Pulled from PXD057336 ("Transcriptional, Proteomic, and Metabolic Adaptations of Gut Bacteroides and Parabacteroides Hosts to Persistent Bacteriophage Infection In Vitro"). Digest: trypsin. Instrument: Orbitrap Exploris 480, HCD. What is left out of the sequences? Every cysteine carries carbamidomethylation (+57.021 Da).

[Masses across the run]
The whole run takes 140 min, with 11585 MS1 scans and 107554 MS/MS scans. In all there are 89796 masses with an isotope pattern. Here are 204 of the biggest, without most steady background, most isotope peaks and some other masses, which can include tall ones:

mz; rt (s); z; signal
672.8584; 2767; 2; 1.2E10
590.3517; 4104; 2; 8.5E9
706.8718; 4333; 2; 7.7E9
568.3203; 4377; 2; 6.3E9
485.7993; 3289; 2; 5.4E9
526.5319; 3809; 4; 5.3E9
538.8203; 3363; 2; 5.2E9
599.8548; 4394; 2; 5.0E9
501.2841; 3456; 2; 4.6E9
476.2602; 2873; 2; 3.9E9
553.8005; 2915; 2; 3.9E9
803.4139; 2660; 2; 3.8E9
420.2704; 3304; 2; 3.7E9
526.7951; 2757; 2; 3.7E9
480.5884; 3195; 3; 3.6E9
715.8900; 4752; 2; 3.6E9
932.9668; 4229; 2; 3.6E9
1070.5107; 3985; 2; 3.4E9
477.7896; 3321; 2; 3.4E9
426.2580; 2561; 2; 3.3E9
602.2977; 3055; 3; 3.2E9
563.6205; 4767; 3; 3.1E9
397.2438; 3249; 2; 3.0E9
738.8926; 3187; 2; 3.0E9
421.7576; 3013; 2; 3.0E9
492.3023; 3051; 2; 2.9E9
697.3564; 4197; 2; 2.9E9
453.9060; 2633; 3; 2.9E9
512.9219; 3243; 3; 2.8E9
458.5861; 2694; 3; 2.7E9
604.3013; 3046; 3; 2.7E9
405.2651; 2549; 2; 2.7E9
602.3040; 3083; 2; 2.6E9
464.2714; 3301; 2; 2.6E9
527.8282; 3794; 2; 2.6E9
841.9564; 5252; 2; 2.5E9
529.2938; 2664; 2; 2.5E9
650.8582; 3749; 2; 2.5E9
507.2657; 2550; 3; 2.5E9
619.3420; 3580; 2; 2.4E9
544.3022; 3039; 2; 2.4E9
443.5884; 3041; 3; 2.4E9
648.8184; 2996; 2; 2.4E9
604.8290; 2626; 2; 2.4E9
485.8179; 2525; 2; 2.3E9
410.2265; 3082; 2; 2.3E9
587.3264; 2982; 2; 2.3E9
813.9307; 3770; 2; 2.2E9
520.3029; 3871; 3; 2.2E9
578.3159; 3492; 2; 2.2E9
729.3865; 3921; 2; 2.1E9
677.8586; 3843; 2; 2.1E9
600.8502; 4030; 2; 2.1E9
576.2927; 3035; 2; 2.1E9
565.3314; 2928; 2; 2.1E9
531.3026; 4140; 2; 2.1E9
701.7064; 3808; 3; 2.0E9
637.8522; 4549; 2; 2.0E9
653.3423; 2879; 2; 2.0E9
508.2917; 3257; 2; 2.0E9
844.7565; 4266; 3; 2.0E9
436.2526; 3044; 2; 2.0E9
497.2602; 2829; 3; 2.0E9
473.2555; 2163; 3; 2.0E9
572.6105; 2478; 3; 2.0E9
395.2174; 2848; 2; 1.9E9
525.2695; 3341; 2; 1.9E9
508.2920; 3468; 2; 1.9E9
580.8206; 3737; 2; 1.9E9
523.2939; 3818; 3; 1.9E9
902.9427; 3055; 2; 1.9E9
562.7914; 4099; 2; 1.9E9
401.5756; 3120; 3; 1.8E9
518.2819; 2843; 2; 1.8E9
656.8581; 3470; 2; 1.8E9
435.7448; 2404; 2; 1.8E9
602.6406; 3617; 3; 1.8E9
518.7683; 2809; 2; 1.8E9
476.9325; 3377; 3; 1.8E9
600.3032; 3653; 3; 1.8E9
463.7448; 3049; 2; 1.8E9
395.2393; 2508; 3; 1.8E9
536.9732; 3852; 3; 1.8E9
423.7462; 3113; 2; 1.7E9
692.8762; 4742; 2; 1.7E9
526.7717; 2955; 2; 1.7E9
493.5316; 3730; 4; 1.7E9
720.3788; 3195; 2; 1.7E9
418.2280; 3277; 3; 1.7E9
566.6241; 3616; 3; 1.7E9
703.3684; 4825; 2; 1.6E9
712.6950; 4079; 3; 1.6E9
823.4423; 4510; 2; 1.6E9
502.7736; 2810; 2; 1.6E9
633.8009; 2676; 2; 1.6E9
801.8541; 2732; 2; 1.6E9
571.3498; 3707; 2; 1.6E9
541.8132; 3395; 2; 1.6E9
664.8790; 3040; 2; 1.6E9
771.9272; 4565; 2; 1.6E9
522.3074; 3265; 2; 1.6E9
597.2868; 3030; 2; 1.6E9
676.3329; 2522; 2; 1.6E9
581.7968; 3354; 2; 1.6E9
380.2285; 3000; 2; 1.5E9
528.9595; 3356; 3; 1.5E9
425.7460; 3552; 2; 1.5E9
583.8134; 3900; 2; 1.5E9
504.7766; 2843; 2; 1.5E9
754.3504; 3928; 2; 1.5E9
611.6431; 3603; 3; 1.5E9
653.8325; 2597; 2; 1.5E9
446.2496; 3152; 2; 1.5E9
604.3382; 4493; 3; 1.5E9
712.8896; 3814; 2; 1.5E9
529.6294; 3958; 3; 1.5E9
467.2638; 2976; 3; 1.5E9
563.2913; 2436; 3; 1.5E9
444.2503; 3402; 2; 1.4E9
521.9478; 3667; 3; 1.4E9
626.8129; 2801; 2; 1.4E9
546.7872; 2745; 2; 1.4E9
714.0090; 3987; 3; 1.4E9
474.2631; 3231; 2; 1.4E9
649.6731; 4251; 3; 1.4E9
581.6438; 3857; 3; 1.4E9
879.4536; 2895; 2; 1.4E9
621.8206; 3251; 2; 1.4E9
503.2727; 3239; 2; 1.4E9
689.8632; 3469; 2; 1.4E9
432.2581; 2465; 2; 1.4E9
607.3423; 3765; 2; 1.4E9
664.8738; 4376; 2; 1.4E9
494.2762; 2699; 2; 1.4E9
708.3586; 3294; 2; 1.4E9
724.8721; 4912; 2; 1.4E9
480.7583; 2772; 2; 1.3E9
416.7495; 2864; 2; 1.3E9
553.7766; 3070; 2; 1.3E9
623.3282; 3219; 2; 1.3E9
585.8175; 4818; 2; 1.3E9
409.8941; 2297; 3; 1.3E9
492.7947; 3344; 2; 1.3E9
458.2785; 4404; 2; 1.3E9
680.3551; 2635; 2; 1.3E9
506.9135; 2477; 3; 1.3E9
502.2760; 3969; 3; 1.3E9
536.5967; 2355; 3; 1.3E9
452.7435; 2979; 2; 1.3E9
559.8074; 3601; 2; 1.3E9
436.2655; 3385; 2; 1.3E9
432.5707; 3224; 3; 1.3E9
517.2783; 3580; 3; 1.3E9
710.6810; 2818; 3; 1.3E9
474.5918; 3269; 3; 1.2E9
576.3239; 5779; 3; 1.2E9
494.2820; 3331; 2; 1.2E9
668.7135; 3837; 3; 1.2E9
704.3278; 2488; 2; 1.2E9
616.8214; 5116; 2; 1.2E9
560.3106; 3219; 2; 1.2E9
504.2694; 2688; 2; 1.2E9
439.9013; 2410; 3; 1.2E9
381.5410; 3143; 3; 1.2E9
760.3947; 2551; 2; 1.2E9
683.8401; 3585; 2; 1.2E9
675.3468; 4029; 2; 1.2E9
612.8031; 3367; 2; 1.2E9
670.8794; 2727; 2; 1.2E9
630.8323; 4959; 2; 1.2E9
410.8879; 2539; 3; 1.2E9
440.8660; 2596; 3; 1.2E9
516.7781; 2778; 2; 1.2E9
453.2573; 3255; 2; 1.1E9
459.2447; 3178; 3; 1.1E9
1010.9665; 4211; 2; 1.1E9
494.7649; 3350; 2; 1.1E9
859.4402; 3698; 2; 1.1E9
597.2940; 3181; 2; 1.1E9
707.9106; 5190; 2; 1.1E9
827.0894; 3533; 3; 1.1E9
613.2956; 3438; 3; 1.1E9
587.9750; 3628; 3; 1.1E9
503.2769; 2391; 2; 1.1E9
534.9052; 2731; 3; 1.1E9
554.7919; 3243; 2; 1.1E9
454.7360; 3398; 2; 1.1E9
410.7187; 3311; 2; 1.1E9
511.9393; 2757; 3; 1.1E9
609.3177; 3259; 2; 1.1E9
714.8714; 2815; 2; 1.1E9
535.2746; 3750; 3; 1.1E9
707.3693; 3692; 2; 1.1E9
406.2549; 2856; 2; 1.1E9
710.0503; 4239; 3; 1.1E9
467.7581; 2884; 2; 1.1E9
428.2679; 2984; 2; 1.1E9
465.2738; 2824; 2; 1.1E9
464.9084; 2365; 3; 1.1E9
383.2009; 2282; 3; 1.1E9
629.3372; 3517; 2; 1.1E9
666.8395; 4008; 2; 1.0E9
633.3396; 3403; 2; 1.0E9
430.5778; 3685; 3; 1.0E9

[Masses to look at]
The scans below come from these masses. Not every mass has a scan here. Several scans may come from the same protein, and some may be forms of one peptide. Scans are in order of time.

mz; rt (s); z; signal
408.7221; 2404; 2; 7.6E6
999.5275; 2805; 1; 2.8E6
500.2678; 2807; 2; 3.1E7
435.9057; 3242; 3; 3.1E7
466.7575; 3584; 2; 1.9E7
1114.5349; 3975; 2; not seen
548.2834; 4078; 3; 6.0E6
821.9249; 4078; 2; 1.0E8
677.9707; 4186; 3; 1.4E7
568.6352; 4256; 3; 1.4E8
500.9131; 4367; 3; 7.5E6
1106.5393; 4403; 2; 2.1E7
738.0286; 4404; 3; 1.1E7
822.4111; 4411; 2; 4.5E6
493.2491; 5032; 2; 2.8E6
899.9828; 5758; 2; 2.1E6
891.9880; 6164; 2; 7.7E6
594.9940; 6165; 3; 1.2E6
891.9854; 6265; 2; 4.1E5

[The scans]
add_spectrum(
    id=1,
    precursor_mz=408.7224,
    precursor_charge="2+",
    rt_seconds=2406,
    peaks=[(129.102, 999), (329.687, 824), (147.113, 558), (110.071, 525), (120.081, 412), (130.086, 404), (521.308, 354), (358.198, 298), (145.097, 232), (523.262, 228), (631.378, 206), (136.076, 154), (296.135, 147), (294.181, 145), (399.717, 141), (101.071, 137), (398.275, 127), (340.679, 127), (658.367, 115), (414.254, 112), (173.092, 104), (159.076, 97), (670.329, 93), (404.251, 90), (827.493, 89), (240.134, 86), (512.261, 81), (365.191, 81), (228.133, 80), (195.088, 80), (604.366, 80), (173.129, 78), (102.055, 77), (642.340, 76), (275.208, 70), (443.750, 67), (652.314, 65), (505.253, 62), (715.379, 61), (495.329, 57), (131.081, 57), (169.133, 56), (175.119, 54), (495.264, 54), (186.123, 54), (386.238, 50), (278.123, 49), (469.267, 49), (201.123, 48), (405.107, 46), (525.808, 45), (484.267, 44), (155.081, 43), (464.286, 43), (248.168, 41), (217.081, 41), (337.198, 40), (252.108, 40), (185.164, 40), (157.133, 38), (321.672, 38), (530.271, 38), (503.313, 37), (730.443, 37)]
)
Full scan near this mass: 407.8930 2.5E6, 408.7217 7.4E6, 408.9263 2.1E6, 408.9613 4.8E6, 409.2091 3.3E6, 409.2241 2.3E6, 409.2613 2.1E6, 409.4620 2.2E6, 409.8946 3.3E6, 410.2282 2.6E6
Proposed sequence: TGHGGLFK
Match confidence: almost certain, 99%
From: Xylulose kinase (xylB_1, A0A6N2SP72, Bacteroides intestinalis)
Identified fragments: 110.071 imm(H), 120.081 imm(F), 129.102 y1-H2O+, 130.086 y1-NH3+, 131.081 a2+, 147.113 y1+, 159.076 b2+, 195.088 internal-GH, 228.133 internal-GGL, 252.108 internal-GHG, 278.123 b3-H2O+, 294.181 y2+, 296.135 b3+, 329.687 y6++, 358.198 y7++, 365.191 internal-HGGL, 399.717 prec-H2O++, 464.286 y4+, 495.264 a6+, 505.253 b6-H2O+, 521.308 y5+, 523.262 b6+, 652.314 b7-H2O+, 658.367 y6+, 670.329 b7+

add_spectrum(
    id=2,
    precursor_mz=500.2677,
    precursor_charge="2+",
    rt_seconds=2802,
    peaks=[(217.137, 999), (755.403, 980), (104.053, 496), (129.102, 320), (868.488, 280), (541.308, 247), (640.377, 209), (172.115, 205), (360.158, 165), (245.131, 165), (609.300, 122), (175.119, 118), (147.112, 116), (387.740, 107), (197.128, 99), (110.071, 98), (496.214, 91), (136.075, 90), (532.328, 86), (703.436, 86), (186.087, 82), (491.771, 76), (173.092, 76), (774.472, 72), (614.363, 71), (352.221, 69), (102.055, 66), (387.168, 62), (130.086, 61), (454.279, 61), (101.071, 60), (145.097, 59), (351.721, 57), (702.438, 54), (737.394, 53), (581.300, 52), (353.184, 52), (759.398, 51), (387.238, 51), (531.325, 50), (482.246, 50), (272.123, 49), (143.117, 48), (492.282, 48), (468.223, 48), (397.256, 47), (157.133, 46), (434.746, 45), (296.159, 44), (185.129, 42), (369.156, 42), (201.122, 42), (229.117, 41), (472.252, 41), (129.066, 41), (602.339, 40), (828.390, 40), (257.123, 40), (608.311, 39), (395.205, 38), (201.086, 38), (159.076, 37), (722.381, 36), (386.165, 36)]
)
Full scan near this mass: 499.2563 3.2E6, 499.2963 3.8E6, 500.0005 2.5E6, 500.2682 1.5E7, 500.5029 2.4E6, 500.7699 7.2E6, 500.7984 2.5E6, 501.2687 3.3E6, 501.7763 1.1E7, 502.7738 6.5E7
Proposed sequence: MLDVSGHLK
Match confidence: almost certain, 99%
From: Xylulose kinase (xylB_1, A0A6N2SP72, Bacteroides intestinalis)
Identified fragments: 104.053 imm(M), 110.071 imm(H), 129.102 y1-H2O+, 130.086 y1-NH3+, 147.112 y1+, 201.122 internal-LD-CO, 217.137 a2+, 229.117 internal-LD, 245.131 b2+, 360.158 b3+, 395.205 internal-SGHL, 397.256 y3+, 434.746 y8++, 454.279 y4+, 541.308 y5+, 640.377 y6+, 737.394 y7-H2O+, 755.403 y7+, 868.488 y8+

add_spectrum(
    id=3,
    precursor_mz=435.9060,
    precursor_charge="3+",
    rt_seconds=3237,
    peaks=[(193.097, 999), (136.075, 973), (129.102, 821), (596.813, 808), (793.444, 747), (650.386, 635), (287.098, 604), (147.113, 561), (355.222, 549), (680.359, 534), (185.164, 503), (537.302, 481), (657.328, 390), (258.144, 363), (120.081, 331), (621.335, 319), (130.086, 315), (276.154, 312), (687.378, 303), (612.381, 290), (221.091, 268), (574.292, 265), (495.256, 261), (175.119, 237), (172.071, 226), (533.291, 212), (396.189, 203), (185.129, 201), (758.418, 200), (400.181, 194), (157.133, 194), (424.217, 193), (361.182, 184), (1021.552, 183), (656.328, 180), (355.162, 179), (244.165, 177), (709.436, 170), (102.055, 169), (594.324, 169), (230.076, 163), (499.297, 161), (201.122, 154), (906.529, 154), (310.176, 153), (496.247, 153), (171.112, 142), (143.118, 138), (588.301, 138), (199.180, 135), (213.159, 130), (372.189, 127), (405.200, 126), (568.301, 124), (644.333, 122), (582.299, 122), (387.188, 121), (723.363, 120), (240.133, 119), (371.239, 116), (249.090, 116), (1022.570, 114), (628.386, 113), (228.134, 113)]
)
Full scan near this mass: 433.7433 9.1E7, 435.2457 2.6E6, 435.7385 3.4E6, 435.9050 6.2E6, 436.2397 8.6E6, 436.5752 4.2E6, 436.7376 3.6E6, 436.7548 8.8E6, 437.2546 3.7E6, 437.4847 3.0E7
Proposed sequence: IGNDILFKEEK
Match confidence: almost certain, 99%
From: Xylulose kinase (xylB_1, A0A6N2SP72, Bacteroides intestinalis)
Identified fragments: 102.055 imm(E), 120.081 imm(F), 129.102 y1-H2O+, 130.086 y1-NH3+, 143.118 a2+, 147.113 y1+, 171.112 b2+, 258.144 y2-H2O+, 276.154 y2+, 287.098 internal-GND, 372.189 a4+, 387.188 y3-H2O+, 400.181 b4+, 405.200 y3+, 495.256 b5-H2O+, 533.291 y4+, 568.301 y9++, 588.301 y10-NH3++, 596.813 y10++, 680.359 y5+, 793.444 y6+, 906.529 y7+, 1021.552 y8+

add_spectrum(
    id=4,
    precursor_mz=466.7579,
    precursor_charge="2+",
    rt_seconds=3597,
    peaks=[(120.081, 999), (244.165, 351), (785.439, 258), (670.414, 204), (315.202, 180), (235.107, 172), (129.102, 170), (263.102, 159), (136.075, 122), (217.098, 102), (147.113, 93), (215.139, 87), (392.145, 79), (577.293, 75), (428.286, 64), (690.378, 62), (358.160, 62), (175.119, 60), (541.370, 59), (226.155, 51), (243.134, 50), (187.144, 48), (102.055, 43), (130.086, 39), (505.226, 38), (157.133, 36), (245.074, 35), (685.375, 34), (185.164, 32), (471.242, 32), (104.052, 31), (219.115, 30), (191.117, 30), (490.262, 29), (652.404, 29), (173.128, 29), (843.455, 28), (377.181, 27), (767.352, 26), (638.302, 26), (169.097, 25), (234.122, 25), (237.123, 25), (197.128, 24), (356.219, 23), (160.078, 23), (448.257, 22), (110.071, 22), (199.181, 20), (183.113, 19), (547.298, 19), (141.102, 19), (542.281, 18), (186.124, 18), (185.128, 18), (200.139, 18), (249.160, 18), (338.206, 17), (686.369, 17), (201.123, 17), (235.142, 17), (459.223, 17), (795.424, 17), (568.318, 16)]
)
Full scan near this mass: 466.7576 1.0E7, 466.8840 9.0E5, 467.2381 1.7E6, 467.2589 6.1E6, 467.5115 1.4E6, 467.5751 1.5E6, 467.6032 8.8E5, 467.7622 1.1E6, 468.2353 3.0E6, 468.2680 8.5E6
Proposed sequence: FDELIAPK
Match confidence: almost certain, 99%
From: Xylulose kinase (xylB_1, A0A6N2SP72, Bacteroides intestinalis)
Identified fragments: 102.055 imm(E), 120.081 imm(F), 129.102 y1-H2O+, 130.086 y1-NH3+, 141.102 internal-AP-CO, 147.113 y1+, 157.133 internal-IA-CO, 169.097 internal-AP, 185.128 internal-IA, 215.139 internal-EL-CO, 226.155 y2-H2O+, 235.107 a2+, 243.134 internal-EL, 244.165 y2+, 245.074 internal-DE, 263.102 b2+, 315.202 y3+, 338.206 internal-ELI-H2O, 356.219 internal-ELI, 358.160 internal-DEL, 392.145 b3+, 428.286 y4+, 471.242 internal-DELI, 505.226 b4+, 541.370 y5+, 652.404 y6-H2O+, 670.414 y6+, 785.439 y7+

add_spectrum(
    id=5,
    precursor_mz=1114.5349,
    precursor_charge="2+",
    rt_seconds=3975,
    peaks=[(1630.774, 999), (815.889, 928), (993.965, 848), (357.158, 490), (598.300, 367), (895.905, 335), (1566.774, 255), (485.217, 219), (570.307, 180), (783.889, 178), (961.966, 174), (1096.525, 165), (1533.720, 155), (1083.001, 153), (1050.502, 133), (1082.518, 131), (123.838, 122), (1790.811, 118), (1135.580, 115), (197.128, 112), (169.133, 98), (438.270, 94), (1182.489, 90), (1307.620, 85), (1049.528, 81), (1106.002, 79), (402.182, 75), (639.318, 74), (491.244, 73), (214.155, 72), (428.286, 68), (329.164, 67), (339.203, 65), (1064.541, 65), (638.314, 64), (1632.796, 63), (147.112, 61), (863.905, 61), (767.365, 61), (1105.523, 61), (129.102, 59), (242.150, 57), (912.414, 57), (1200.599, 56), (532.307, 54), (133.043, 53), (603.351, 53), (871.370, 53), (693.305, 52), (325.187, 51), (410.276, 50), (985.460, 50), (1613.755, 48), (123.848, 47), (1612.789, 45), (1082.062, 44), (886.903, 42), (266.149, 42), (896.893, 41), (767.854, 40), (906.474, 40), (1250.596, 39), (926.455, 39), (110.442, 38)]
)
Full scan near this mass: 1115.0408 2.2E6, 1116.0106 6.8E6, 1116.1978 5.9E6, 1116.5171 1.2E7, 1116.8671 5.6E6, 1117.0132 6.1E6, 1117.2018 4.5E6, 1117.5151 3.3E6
Proposed sequence: AGIPVCPPEGDAGTGM[+15.9949]VATNAVK
Match confidence: almost certain, 99%
From: Xylulose kinase (xylB_1, A0A6N2SP72, Bacteroides intestinalis)
Identified fragments: 129.102 y1-H2O+, 133.043 imm(C(cam)), 147.112 y1+, 169.133 internal-PV-CO, 197.128 internal-PV, 214.155 a3+, 242.150 b3+, 339.203 b4+, 357.158 internal-PVC, 410.276 a5+, 438.270 b5+, 532.307 y5+, 570.307 a6+, 598.300 b6+, 603.351 y6+, 767.365 y16++, 783.889 y17-CH4SO++, 815.889 y17++, 863.905 y18-CH4SO++, 886.903 y18-H2O++, 895.905 y18++, 906.474 y9+, 961.966 y20-CH4SO++, 985.460 y20-NH3++, 993.965 y20++, 1050.502 y21++, 1064.541 y11+, 1105.523 prec-H2O++, 1135.580 y12+, 1250.596 y13+, 1307.620 y14+, 1533.720 y16+, 1566.774 y17-CH4SO+, 1613.755 y17-NH3+, 1630.774 y17+, 1790.811 y18+

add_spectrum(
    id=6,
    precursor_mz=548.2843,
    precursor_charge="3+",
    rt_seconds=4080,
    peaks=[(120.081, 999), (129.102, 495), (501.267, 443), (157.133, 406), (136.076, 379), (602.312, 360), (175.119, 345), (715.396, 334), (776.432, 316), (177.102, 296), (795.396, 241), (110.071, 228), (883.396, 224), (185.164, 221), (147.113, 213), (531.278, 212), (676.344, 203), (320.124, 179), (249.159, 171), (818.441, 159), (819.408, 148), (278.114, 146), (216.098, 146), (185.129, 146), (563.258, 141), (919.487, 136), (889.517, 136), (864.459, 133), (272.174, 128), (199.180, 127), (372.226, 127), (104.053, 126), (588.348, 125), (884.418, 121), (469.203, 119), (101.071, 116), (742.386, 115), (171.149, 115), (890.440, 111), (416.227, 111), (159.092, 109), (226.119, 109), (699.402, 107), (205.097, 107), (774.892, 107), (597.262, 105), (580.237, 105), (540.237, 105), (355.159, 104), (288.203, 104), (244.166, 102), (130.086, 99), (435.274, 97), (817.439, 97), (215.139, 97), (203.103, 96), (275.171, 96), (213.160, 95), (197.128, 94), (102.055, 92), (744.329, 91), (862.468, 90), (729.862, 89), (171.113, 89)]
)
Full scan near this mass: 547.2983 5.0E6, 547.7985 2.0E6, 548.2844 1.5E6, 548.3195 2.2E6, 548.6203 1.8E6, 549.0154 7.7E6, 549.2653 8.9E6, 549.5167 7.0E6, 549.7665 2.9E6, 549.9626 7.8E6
Proposed sequence: ALPAGENAGFLTPEGAK
Match confidence: almost certain, 99%
From: Xylulose kinase (xylB_1, A0A6N2SP72, Bacteroides intestinalis)
Identified fragments: 102.055 imm(E), 120.081 imm(F), 129.102 y1-H2O+, 130.086 y1-NH3+, 147.113 y1+, 157.133 a2+, 185.129 b2+, 226.119 internal-PAG, 275.171 y3+, 355.159 internal-PAGE, 469.203 internal-PAGEN, 501.267 y5+, 540.237 internal-PAGENA, 602.312 y6+, 715.396 y7+, 729.862 y15++, 862.468 y8+, 919.487 y9+

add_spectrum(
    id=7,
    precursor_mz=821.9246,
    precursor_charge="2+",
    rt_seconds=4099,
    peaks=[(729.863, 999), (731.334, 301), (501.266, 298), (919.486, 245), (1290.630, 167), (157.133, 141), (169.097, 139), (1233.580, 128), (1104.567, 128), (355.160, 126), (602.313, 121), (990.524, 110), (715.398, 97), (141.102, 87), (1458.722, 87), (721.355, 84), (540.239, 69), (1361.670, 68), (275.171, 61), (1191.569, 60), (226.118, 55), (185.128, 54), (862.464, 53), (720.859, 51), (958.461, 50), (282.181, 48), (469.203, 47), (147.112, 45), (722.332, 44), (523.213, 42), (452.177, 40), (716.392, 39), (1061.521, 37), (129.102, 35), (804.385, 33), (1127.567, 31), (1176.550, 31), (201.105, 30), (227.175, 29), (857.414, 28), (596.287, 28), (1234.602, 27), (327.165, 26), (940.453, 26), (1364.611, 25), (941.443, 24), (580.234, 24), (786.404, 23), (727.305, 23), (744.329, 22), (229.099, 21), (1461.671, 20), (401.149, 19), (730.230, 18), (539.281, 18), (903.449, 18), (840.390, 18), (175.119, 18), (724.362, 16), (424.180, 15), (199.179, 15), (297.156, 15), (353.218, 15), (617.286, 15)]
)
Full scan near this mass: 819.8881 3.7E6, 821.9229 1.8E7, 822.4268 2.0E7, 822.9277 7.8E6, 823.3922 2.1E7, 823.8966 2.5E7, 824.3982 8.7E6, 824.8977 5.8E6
Same neutral mass as scan 6, at another charge and at about the same time. Shared peaks include scan 6's y1+, y3+, y5+, y6+, y7+, y8+, y9+ and y15++.
Proposed sequence: ALPAGENAGFLTPEGAK
Match confidence: almost certain, 99%
From: Xylulose kinase (xylB_1, A0A6N2SP72, Bacteroides intestinalis)
Identified fragments: 129.102 y1-H2O+, 141.102 internal-PA-CO, 147.112 y1+, 157.133 a2+, 169.097 internal-PA, 185.128 b2+, 226.118 internal-PAG, 275.171 y3+, 282.181 b3+, 353.218 b4+, 355.160 internal-PAGE, 469.203 internal-PAGEN, 501.266 y5+, 539.281 b6+, 540.239 internal-PAGENA, 602.313 y6+, 715.398 y7+, 720.859 y15-H2O++, 721.355 y15-NH3++, 724.362 b8+, 729.863 y15++, 786.404 y16++, 862.464 y8+, 919.486 y9+, 990.524 y10+, 1104.567 y11+, 1290.630 y13+, 1361.670 y14+, 1458.722 y15+

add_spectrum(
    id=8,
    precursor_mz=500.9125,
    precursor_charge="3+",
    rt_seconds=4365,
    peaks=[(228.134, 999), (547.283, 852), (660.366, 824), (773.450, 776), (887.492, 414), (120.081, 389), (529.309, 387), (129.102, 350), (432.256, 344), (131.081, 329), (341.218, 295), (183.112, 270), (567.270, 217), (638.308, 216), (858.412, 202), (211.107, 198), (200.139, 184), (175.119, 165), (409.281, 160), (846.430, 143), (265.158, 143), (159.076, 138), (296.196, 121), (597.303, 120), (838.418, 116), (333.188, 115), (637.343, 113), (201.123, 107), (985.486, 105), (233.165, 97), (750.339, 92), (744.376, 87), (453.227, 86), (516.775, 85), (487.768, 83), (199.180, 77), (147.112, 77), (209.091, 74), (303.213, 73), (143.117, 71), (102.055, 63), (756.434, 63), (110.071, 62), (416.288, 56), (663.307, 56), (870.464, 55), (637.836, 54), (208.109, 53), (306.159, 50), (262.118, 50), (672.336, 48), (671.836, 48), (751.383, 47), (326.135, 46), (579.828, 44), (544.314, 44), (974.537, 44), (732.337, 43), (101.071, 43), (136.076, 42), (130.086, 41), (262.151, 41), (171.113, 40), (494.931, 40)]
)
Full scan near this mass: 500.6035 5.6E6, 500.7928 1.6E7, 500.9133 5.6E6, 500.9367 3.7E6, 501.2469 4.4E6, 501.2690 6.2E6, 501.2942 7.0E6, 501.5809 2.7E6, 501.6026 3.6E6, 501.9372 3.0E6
Proposed sequence: SANDKFSLANFMR
Match confidence: almost certain, 99%
From: Xylulose kinase (xylB_1, A0A6N2SP72, Bacteroides intestinalis)
Identified fragments: 120.081 imm(F), 131.081 a2+, 159.076 b2+, 175.119 y1+, 306.159 y2+, 453.227 y3+, 567.270 y4+, 638.308 y5+, 663.307 b6+, 671.836 y11++, 672.336 y11++ isotope, 732.337 b7-H2O+, 750.339 b7+, 751.383 y6+, 838.418 y7+, 985.486 y8+
Looks chimeric with: INLLDVASR, 2+, precursor 500.79. Ions: 228.134 b2+, 262.151 y2+, 333.188 y3+, 341.218 b3+, 432.256 y4+, 547.283 y5+, 660.366 y6+, 773.450 y7+, 887.492 y8+

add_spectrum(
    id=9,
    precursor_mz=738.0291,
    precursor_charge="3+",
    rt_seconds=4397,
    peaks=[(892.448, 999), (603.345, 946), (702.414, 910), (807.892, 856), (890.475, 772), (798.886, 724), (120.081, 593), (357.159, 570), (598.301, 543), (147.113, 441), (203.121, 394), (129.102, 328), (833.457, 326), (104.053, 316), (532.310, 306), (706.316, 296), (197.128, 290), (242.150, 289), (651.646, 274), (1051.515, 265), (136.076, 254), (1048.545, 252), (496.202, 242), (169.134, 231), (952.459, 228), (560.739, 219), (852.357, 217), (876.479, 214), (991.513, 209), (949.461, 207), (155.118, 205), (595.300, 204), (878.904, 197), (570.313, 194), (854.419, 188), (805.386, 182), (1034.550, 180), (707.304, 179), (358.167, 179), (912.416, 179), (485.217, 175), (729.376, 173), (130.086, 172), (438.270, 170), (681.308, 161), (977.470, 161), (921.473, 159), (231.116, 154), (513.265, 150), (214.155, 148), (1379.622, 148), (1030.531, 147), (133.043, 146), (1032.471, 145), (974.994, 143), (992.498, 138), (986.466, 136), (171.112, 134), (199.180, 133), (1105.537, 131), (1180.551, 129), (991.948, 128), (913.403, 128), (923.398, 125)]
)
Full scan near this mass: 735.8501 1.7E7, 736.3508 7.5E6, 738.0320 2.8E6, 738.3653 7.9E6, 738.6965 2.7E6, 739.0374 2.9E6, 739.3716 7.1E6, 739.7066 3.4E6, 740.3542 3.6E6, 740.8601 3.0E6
Relative to scan 5, this peptide measures about 15.99 Da lighter. Recurring here: scan 5's b3+, b5+, b6+, y1+, y5+ and y6+. Moved by the same mass, divided by the ion's charge: that scan's y9+ to 890.475, y11+ to 1048.545, y17++ to 807.892.
Proposed sequence: AGIPVCPPEGDAGTGMVATNAVK
Match confidence: almost certain, 99%
From: Xylulose kinase (xylB_1, A0A6N2SP72, Bacteroides intestinalis)
Identified fragments: 104.053 imm(M), 129.102 y1-H2O+, 130.086 y1-NH3+, 133.043 imm(C(cam)), 147.113 y1+, 169.134 internal-PV-CO, 171.112 internal-GI, 197.128 internal-PV, 203.121 internal-MV-CO, 214.155 a3+, 231.116 internal-MV, 242.150 b3+, 357.159 internal-PVC, 438.270 b5+, 496.202 internal-PPEGD, 532.310 y5+, 598.301 b6+, 603.345 y6+, 702.414 y7+, 798.886 y17-H2O++, 807.892 y17++, 833.457 y8+, 878.904 y18-H2O++, 890.475 y9+, 1030.531 y11-H2O+, 1048.545 y11+, 1379.622 b15+

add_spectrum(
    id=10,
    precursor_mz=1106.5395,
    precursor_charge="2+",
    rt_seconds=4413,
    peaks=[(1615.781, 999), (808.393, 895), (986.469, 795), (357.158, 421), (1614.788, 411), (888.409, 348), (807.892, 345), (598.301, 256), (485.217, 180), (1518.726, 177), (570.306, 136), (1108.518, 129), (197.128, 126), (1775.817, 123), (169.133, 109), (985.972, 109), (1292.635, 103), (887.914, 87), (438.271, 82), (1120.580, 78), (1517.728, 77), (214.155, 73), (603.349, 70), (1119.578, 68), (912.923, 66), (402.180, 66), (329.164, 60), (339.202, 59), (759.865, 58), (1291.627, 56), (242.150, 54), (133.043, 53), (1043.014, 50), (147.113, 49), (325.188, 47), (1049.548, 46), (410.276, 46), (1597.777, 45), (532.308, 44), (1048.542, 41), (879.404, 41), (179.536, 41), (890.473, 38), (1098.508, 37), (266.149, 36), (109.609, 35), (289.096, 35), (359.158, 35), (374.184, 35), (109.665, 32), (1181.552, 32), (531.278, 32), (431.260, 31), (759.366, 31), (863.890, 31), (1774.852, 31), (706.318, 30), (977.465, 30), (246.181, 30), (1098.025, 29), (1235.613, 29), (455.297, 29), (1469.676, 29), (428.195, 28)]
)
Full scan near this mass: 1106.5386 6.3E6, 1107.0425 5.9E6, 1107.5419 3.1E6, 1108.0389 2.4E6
The same neutral mass as scan 9, at another charge and at about the same time. Recurring here: scan 9's b5+, b6+, y1+, y5+, y6+, y9+, y11+ and y17++.
Proposed sequence: AGIPVCPPEGDAGTGMVATNAVK
Match confidence: almost certain, 99%
From: Xylulose kinase (xylB_1, A0A6N2SP72, Bacteroides intestinalis)
Identified fragments: 133.043 imm(C(cam)), 147.113 y1+, 214.155 a3+, 242.150 b3+, 246.181 y2+, 339.202 b4+, 357.158 internal-PVC, 410.276 a5+, 431.260 y4+, 438.271 b5+, 532.308 y5+, 570.306 a6+, 598.301 b6+, 603.349 y6+, 759.366 y16++, 807.892 y17++, 887.914 y18++, 890.473 y9+, 985.972 y20++, 1048.542 y11+, 1049.548 y11+ isotope, 1098.025 prec-NH3++, 1119.578 y12+, 1120.580 y12+ isotope, 1291.627 y14+, 1517.728 y16+, 1614.788 y17+

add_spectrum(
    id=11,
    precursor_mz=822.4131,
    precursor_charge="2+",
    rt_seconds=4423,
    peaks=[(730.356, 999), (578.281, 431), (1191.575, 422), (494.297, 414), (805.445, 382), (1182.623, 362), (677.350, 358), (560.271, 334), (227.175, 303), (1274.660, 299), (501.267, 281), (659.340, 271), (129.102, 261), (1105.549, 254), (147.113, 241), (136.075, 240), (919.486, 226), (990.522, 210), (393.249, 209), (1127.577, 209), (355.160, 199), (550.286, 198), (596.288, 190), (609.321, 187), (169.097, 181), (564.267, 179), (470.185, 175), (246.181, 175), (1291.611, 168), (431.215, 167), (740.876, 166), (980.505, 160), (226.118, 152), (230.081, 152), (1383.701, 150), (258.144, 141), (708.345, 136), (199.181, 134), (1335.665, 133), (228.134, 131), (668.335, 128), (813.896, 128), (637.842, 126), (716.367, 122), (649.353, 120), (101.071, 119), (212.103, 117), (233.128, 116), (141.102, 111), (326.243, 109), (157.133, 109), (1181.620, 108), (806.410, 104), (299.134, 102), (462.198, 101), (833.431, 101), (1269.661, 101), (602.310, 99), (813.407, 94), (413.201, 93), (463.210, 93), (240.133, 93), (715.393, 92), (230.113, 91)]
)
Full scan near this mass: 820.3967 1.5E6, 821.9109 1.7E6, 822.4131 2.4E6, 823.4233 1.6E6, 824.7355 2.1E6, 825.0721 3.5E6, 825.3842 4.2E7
Against scan 7, this peptide measures about 0.98 Da heavier. The peaks in common include that scan's y1+, y5+, y6+, y7+, y9+ and y10+. Moved by the same mass, divided by the ion's charge: scan 7's y11+ to 1105.549, y13+ to 1291.611, y15++ to 730.356.
Proposed sequence: ALPAGEN[+0.9840]AGFLTPEGAK
Match confidence: almost certain, 99%
From: Xylulose kinase (xylB_1, A0A6N2SP72, Bacteroides intestinalis)
Identified fragments: 129.102 y1-H2O+, 147.113 y1+, 157.133 a2+, 226.118 internal-PAG, 258.144 y3-NH3+, 355.160 internal-PAGE, 470.185 internal-PAGEN[+0.9840], 501.267 y5+, 602.310 y6+, 715.393 y7+, 730.356 y15++, 813.407 prec-H2O++, 813.896 prec-NH3++, 919.486 y9+, 990.522 y10+, 1105.549 y11+, 1291.611 y13+

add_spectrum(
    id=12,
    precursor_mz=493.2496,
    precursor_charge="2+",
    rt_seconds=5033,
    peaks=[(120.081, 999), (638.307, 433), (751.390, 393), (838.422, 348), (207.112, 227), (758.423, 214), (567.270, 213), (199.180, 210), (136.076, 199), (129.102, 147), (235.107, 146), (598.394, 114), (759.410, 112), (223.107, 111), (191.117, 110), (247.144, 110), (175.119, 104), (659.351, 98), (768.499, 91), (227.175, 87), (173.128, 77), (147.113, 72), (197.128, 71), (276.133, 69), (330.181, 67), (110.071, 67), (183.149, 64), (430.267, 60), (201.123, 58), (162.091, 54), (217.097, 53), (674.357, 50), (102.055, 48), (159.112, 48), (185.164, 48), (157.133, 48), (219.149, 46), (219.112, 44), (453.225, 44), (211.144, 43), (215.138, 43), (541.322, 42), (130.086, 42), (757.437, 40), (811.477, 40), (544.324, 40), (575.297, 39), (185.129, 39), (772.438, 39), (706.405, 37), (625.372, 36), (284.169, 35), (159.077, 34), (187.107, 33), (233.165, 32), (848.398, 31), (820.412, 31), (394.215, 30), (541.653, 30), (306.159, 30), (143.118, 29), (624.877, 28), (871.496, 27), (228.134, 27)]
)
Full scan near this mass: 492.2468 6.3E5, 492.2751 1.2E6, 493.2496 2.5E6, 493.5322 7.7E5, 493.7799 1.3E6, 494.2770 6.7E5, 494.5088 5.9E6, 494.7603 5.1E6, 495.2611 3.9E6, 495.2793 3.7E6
Against scan 8, this peptide measures about 515.23 Da lighter. The peaks in common include that scan's y1+, y2+, y3+, y4+, y5+, y6+ and y7+. Shifted by that mass: scan 8's b7+ to 235.107 (b2+ here).
Proposed sequence: FSLANFMR
Match confidence: almost certain, 99%
From: Xylulose kinase (xylB_1, A0A6N2SP72, Bacteroides intestinalis)
Identified fragments: 120.081 imm(F), 157.133 internal-LA-CO, 173.128 internal-SL-CO, 175.119 y1+, 185.129 internal-LA, 201.123 internal-SL, 207.112 a2+, 217.097 b2-H2O+, 235.107 b2+, 306.159 y2+, 330.181 b3-H2O+, 453.225 y3+, 567.270 y4+, 638.307 y5+, 751.390 y6+, 820.412 y7-H2O+, 838.422 y7+

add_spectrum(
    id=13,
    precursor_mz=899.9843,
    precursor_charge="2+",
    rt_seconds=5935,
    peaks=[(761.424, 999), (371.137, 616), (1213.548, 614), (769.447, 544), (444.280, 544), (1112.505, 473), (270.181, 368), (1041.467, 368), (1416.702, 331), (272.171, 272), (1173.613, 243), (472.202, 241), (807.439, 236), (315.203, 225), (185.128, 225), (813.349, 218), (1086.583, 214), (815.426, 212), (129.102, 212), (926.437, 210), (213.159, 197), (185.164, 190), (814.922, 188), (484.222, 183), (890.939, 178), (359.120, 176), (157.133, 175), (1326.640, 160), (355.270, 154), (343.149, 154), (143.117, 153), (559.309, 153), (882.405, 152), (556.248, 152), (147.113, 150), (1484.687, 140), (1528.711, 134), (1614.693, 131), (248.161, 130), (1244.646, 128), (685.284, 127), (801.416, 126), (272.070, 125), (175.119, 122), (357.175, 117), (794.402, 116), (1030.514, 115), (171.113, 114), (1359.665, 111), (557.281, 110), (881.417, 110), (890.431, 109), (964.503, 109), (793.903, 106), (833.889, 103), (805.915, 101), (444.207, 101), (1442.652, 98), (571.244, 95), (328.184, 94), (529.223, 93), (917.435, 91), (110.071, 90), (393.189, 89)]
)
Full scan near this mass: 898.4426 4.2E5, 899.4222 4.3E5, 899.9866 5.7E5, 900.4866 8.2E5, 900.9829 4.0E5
Proposed sequence: VLGIGDASGM[+15.9949]LPIDPVTK
Match confidence: almost certain, 99%
From: Xylulose kinase (xylB_1, A0A6N2SP72, Bacteroides intestinalis)
Identified fragments: 129.102 y1-H2O+, 147.113 y1+, 185.164 a2+, 213.159 b2+, 248.161 y2+, 270.181 b3+, 357.175 internal-IGDA, 444.280 y4+, 559.309 y5+, 769.447 y7+, 793.903 y16++, 794.402 y16++ isotope, 917.435 b10+, 1030.514 b11+, 1086.583 y10+, 1173.613 y11+, 1244.646 y12+, 1359.665 y13+, 1416.702 y14+

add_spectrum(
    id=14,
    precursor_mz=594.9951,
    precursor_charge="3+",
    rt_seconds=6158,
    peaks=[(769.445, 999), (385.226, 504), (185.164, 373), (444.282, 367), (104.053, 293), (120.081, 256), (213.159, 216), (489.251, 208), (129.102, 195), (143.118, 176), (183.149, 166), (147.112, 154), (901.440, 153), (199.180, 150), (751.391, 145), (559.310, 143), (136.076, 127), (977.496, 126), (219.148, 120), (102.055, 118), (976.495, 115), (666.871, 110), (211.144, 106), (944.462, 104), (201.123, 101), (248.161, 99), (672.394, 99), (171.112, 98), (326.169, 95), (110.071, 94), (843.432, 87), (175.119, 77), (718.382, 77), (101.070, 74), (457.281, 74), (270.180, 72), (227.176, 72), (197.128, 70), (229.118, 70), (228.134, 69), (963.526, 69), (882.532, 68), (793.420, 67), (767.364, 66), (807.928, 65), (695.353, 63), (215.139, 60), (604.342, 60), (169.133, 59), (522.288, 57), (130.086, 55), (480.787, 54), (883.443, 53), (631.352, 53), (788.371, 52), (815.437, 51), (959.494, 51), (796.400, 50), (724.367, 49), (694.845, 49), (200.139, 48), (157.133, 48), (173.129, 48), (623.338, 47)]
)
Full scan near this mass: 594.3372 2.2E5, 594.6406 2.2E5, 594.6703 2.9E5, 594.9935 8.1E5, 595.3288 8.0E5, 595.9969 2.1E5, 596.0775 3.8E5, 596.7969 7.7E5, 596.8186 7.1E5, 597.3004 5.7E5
Relative to scan 13, this peptide measures about 15.99 Da lighter. Shared peaks include scan 13's b2+, b3+, y1+, y2+, y4+, y5+ and y7+. Shifted by that mass: that scan's b10+ to 901.440.
Proposed sequence: VLGIGDASGMLPIDPVTK
Match confidence: almost certain, 99%
From: Xylulose kinase (xylB_1, A0A6N2SP72, Bacteroides intestinalis)
Identified fragments: 104.053 imm(M), 129.102 y1-H2O+, 130.086 y1-NH3+, 143.118 internal-LG-CO, 147.112 y1+, 169.133 internal-PV-CO, 171.112 internal-LG, 173.129 internal-VT-CO, 183.149 internal-LP-CO, 185.164 a2+, 197.128 internal-PV, 201.123 internal-VT, 211.144 internal-LP, 213.159 b2+, 228.134 internal-GIG, 229.118 internal-ID, 248.161 y2+, 270.180 b3+, 326.169 internal-PID, 385.226 y7++, 444.282 y4+, 522.288 internal-PIDPV, 559.310 y5+, 623.338 internal-PIDPVT, 672.394 y6+, 769.445 y7+, 882.532 y8+, 883.443 b10-H2O+, 901.440 b10+

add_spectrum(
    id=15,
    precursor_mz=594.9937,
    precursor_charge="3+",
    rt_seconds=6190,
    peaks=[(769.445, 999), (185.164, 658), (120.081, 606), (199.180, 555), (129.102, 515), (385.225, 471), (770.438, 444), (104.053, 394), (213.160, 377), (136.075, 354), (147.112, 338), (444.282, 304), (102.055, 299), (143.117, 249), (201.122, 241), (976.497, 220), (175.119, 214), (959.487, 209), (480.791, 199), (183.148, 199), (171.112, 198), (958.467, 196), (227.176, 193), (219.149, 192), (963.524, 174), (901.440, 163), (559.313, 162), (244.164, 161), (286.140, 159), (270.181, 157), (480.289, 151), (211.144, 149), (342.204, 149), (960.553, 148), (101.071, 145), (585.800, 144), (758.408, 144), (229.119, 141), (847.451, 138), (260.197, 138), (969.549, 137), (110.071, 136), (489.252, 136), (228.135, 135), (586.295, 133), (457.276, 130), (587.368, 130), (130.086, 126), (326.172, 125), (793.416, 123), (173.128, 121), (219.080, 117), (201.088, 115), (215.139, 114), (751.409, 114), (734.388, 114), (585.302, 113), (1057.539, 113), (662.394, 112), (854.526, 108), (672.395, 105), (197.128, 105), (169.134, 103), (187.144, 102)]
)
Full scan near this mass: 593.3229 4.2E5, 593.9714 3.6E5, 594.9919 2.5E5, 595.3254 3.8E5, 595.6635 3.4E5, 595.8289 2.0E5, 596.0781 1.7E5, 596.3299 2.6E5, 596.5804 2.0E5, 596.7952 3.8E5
The same precursor as scan 14. Recurring here: scan 14's b3+, b10+, y1+, y4+, y5+, y6+, y7+ and y7++.
Proposed sequence: VLGIGDASGMLPIDPVTK
Match confidence: highly likely, 90%
From: Xylulose kinase (xylB_1, A0A6N2SP72, Bacteroides intestinalis)
Identified fragments: 104.053 imm(M), 129.102 y1-H2O+, 130.086 y1-NH3+, 147.112 y1+, 185.164 a2+, 213.160 b2+, 228.135 internal-GIG, 270.181 b3+, 286.140 internal-IGD, 326.172 internal-PID, 385.225 y7++, 444.282 y4+, 559.313 y5+, 672.395 y6+, 769.445 y7+, 901.440 b10+

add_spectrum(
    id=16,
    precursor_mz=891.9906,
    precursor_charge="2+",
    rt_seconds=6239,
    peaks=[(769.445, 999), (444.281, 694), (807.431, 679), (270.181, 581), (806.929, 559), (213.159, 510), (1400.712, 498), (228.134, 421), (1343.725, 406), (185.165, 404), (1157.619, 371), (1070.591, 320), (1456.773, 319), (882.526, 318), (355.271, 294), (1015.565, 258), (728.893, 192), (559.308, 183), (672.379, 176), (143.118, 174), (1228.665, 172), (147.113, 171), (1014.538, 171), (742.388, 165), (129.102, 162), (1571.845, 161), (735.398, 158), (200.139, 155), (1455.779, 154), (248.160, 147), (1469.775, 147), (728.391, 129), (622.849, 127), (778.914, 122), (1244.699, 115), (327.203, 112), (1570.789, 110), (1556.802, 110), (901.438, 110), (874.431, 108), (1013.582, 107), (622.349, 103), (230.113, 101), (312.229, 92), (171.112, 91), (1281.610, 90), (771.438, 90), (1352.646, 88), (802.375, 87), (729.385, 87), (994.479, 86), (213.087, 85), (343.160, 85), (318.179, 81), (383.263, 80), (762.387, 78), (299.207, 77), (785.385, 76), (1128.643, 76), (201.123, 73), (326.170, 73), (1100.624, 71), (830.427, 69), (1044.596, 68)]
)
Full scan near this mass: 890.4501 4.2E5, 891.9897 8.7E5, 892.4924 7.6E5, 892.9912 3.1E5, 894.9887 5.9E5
The same neutral mass as scan 14, in a different charge state. The peaks in common include that scan's b3+, b10+, y1+, y2+, y4+, y5+, y7+ and y8+.
Proposed sequence: VLGIGDASGMLPIDPVTK
Match confidence: almost certain, 99%
From: Xylulose kinase (xylB_1, A0A6N2SP72, Bacteroides intestinalis)
Identified fragments: 129.102 y1-H2O+, 143.118 internal-LG-CO, 147.113 y1+, 171.112 internal-LG, 185.165 a2+, 201.123 internal-VT, 213.087 internal-DP, 213.159 b2+, 228.134 internal-GIG, 248.160 y2+, 270.181 b3+, 326.170 internal-PID, 343.160 internal-GIGD, 355.271 a4+, 383.263 b4+, 444.281 y4+, 559.308 y5+, 769.445 y7+, 882.526 y8+, 901.438 b10+, 1013.582 y9+, 1014.538 b11+, 1070.591 y10+, 1157.619 y11+, 1228.665 y12+, 1400.712 y14+, 1570.789 y16+

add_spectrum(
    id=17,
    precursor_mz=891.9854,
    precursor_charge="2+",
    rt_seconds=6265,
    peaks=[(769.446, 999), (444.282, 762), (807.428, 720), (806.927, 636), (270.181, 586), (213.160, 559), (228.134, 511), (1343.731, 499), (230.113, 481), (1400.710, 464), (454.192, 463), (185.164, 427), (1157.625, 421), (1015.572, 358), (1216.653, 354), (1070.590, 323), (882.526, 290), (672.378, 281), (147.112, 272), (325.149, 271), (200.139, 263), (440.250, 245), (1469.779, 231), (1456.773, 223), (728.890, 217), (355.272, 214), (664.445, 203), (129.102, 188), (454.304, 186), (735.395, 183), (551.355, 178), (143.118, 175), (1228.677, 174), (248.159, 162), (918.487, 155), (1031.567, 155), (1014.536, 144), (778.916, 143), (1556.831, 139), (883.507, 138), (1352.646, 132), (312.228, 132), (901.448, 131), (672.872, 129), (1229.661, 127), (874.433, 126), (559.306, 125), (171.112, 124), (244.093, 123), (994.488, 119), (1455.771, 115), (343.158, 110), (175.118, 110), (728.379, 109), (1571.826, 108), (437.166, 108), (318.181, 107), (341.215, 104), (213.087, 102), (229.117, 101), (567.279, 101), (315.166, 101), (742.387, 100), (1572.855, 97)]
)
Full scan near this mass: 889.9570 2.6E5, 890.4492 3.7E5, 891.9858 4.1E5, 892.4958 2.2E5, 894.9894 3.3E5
Same neutral mass as scan 15, in a different charge state. Shared peaks include that scan's b2+, b3+, b10+, y1+, y4+, y5+ and y7+.
Proposed sequence: VLGIGDASGMLPIDPVTK
Match confidence: almost certain, 99%
From: Xylulose kinase (xylB_1, A0A6N2SP72, Bacteroides intestinalis)
Identified fragments: 129.102 y1-H2O+, 147.112 y1+, 185.164 a2+, 213.160 b2+, 228.134 internal-GIG, 244.093 internal-GDA, 248.159 y2+, 270.181 b3+, 444.282 y4+, 559.306 y5+, 769.446 y7+, 882.526 y8+, 901.448 b10+, 1014.536 b11+, 1070.590 y10+, 1157.625 y11+, 1228.677 y12+, 1400.710 y14+

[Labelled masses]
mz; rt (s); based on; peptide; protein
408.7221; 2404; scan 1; TGHGGLFK; Xylulose kinase (A0A6N2SP72)
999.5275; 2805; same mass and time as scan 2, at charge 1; MLDVSGHLK; Xylulose kinase (A0A6N2SP72)
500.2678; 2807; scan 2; MLDVSGHLK; Xylulose kinase (A0A6N2SP72)
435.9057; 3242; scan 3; IGNDILFKEEK; Xylulose kinase (A0A6N2SP72)
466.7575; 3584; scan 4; FDELIAPK; Xylulose kinase (A0A6N2SP72)
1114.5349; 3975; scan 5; AGIPVCPPEGDAGTGM[+15.9949]VATNAVK; Xylulose kinase (A0A6N2SP72)
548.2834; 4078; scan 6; ALPAGENAGFLTPEGAK; Xylulose kinase (A0A6N2SP72)
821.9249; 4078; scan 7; ALPAGENAGFLTPEGAK; Xylulose kinase (A0A6N2SP72)
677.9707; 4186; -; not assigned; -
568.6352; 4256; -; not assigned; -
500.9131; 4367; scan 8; SANDKFSLANFMR; Xylulose kinase (A0A6N2SP72)
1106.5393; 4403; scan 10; AGIPVCPPEGDAGTGMVATNAVK; Xylulose kinase (A0A6N2SP72)
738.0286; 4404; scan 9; AGIPVCPPEGDAGTGMVATNAVK; Xylulose kinase (A0A6N2SP72)
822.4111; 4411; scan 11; ALPAGEN[+0.9840]AGFLTPEGAK; Xylulose kinase (A0A6N2SP72)
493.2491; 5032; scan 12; FSLANFMR; Xylulose kinase (A0A6N2SP72)
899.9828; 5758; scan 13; VLGIGDASGM[+15.9949]LPIDPVTK; Xylulose kinase (A0A6N2SP72)
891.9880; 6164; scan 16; VLGIGDASGMLPIDPVTK; Xylulose kinase (A0A6N2SP72)
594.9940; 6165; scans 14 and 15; VLGIGDASGMLPIDPVTK; Xylulose kinase (A0A6N2SP72)
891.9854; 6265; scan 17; VLGIGDASGMLPIDPVTK; Xylulose kinase (A0A6N2SP72)

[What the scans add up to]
- Scans 1, 2, 3, 4, 5, 6, 7, 8, 9, 10, 11, 12, 13, 14, 15, 16 and 17: 9 peptides of Xylulose kinase (xylB_1, A0A6N2SP72, Bacteroides intestinalis). These scans cover residues 176-193, 203-210, 223-271, 388-400, 412-422 and 429-436 of its 532 residues.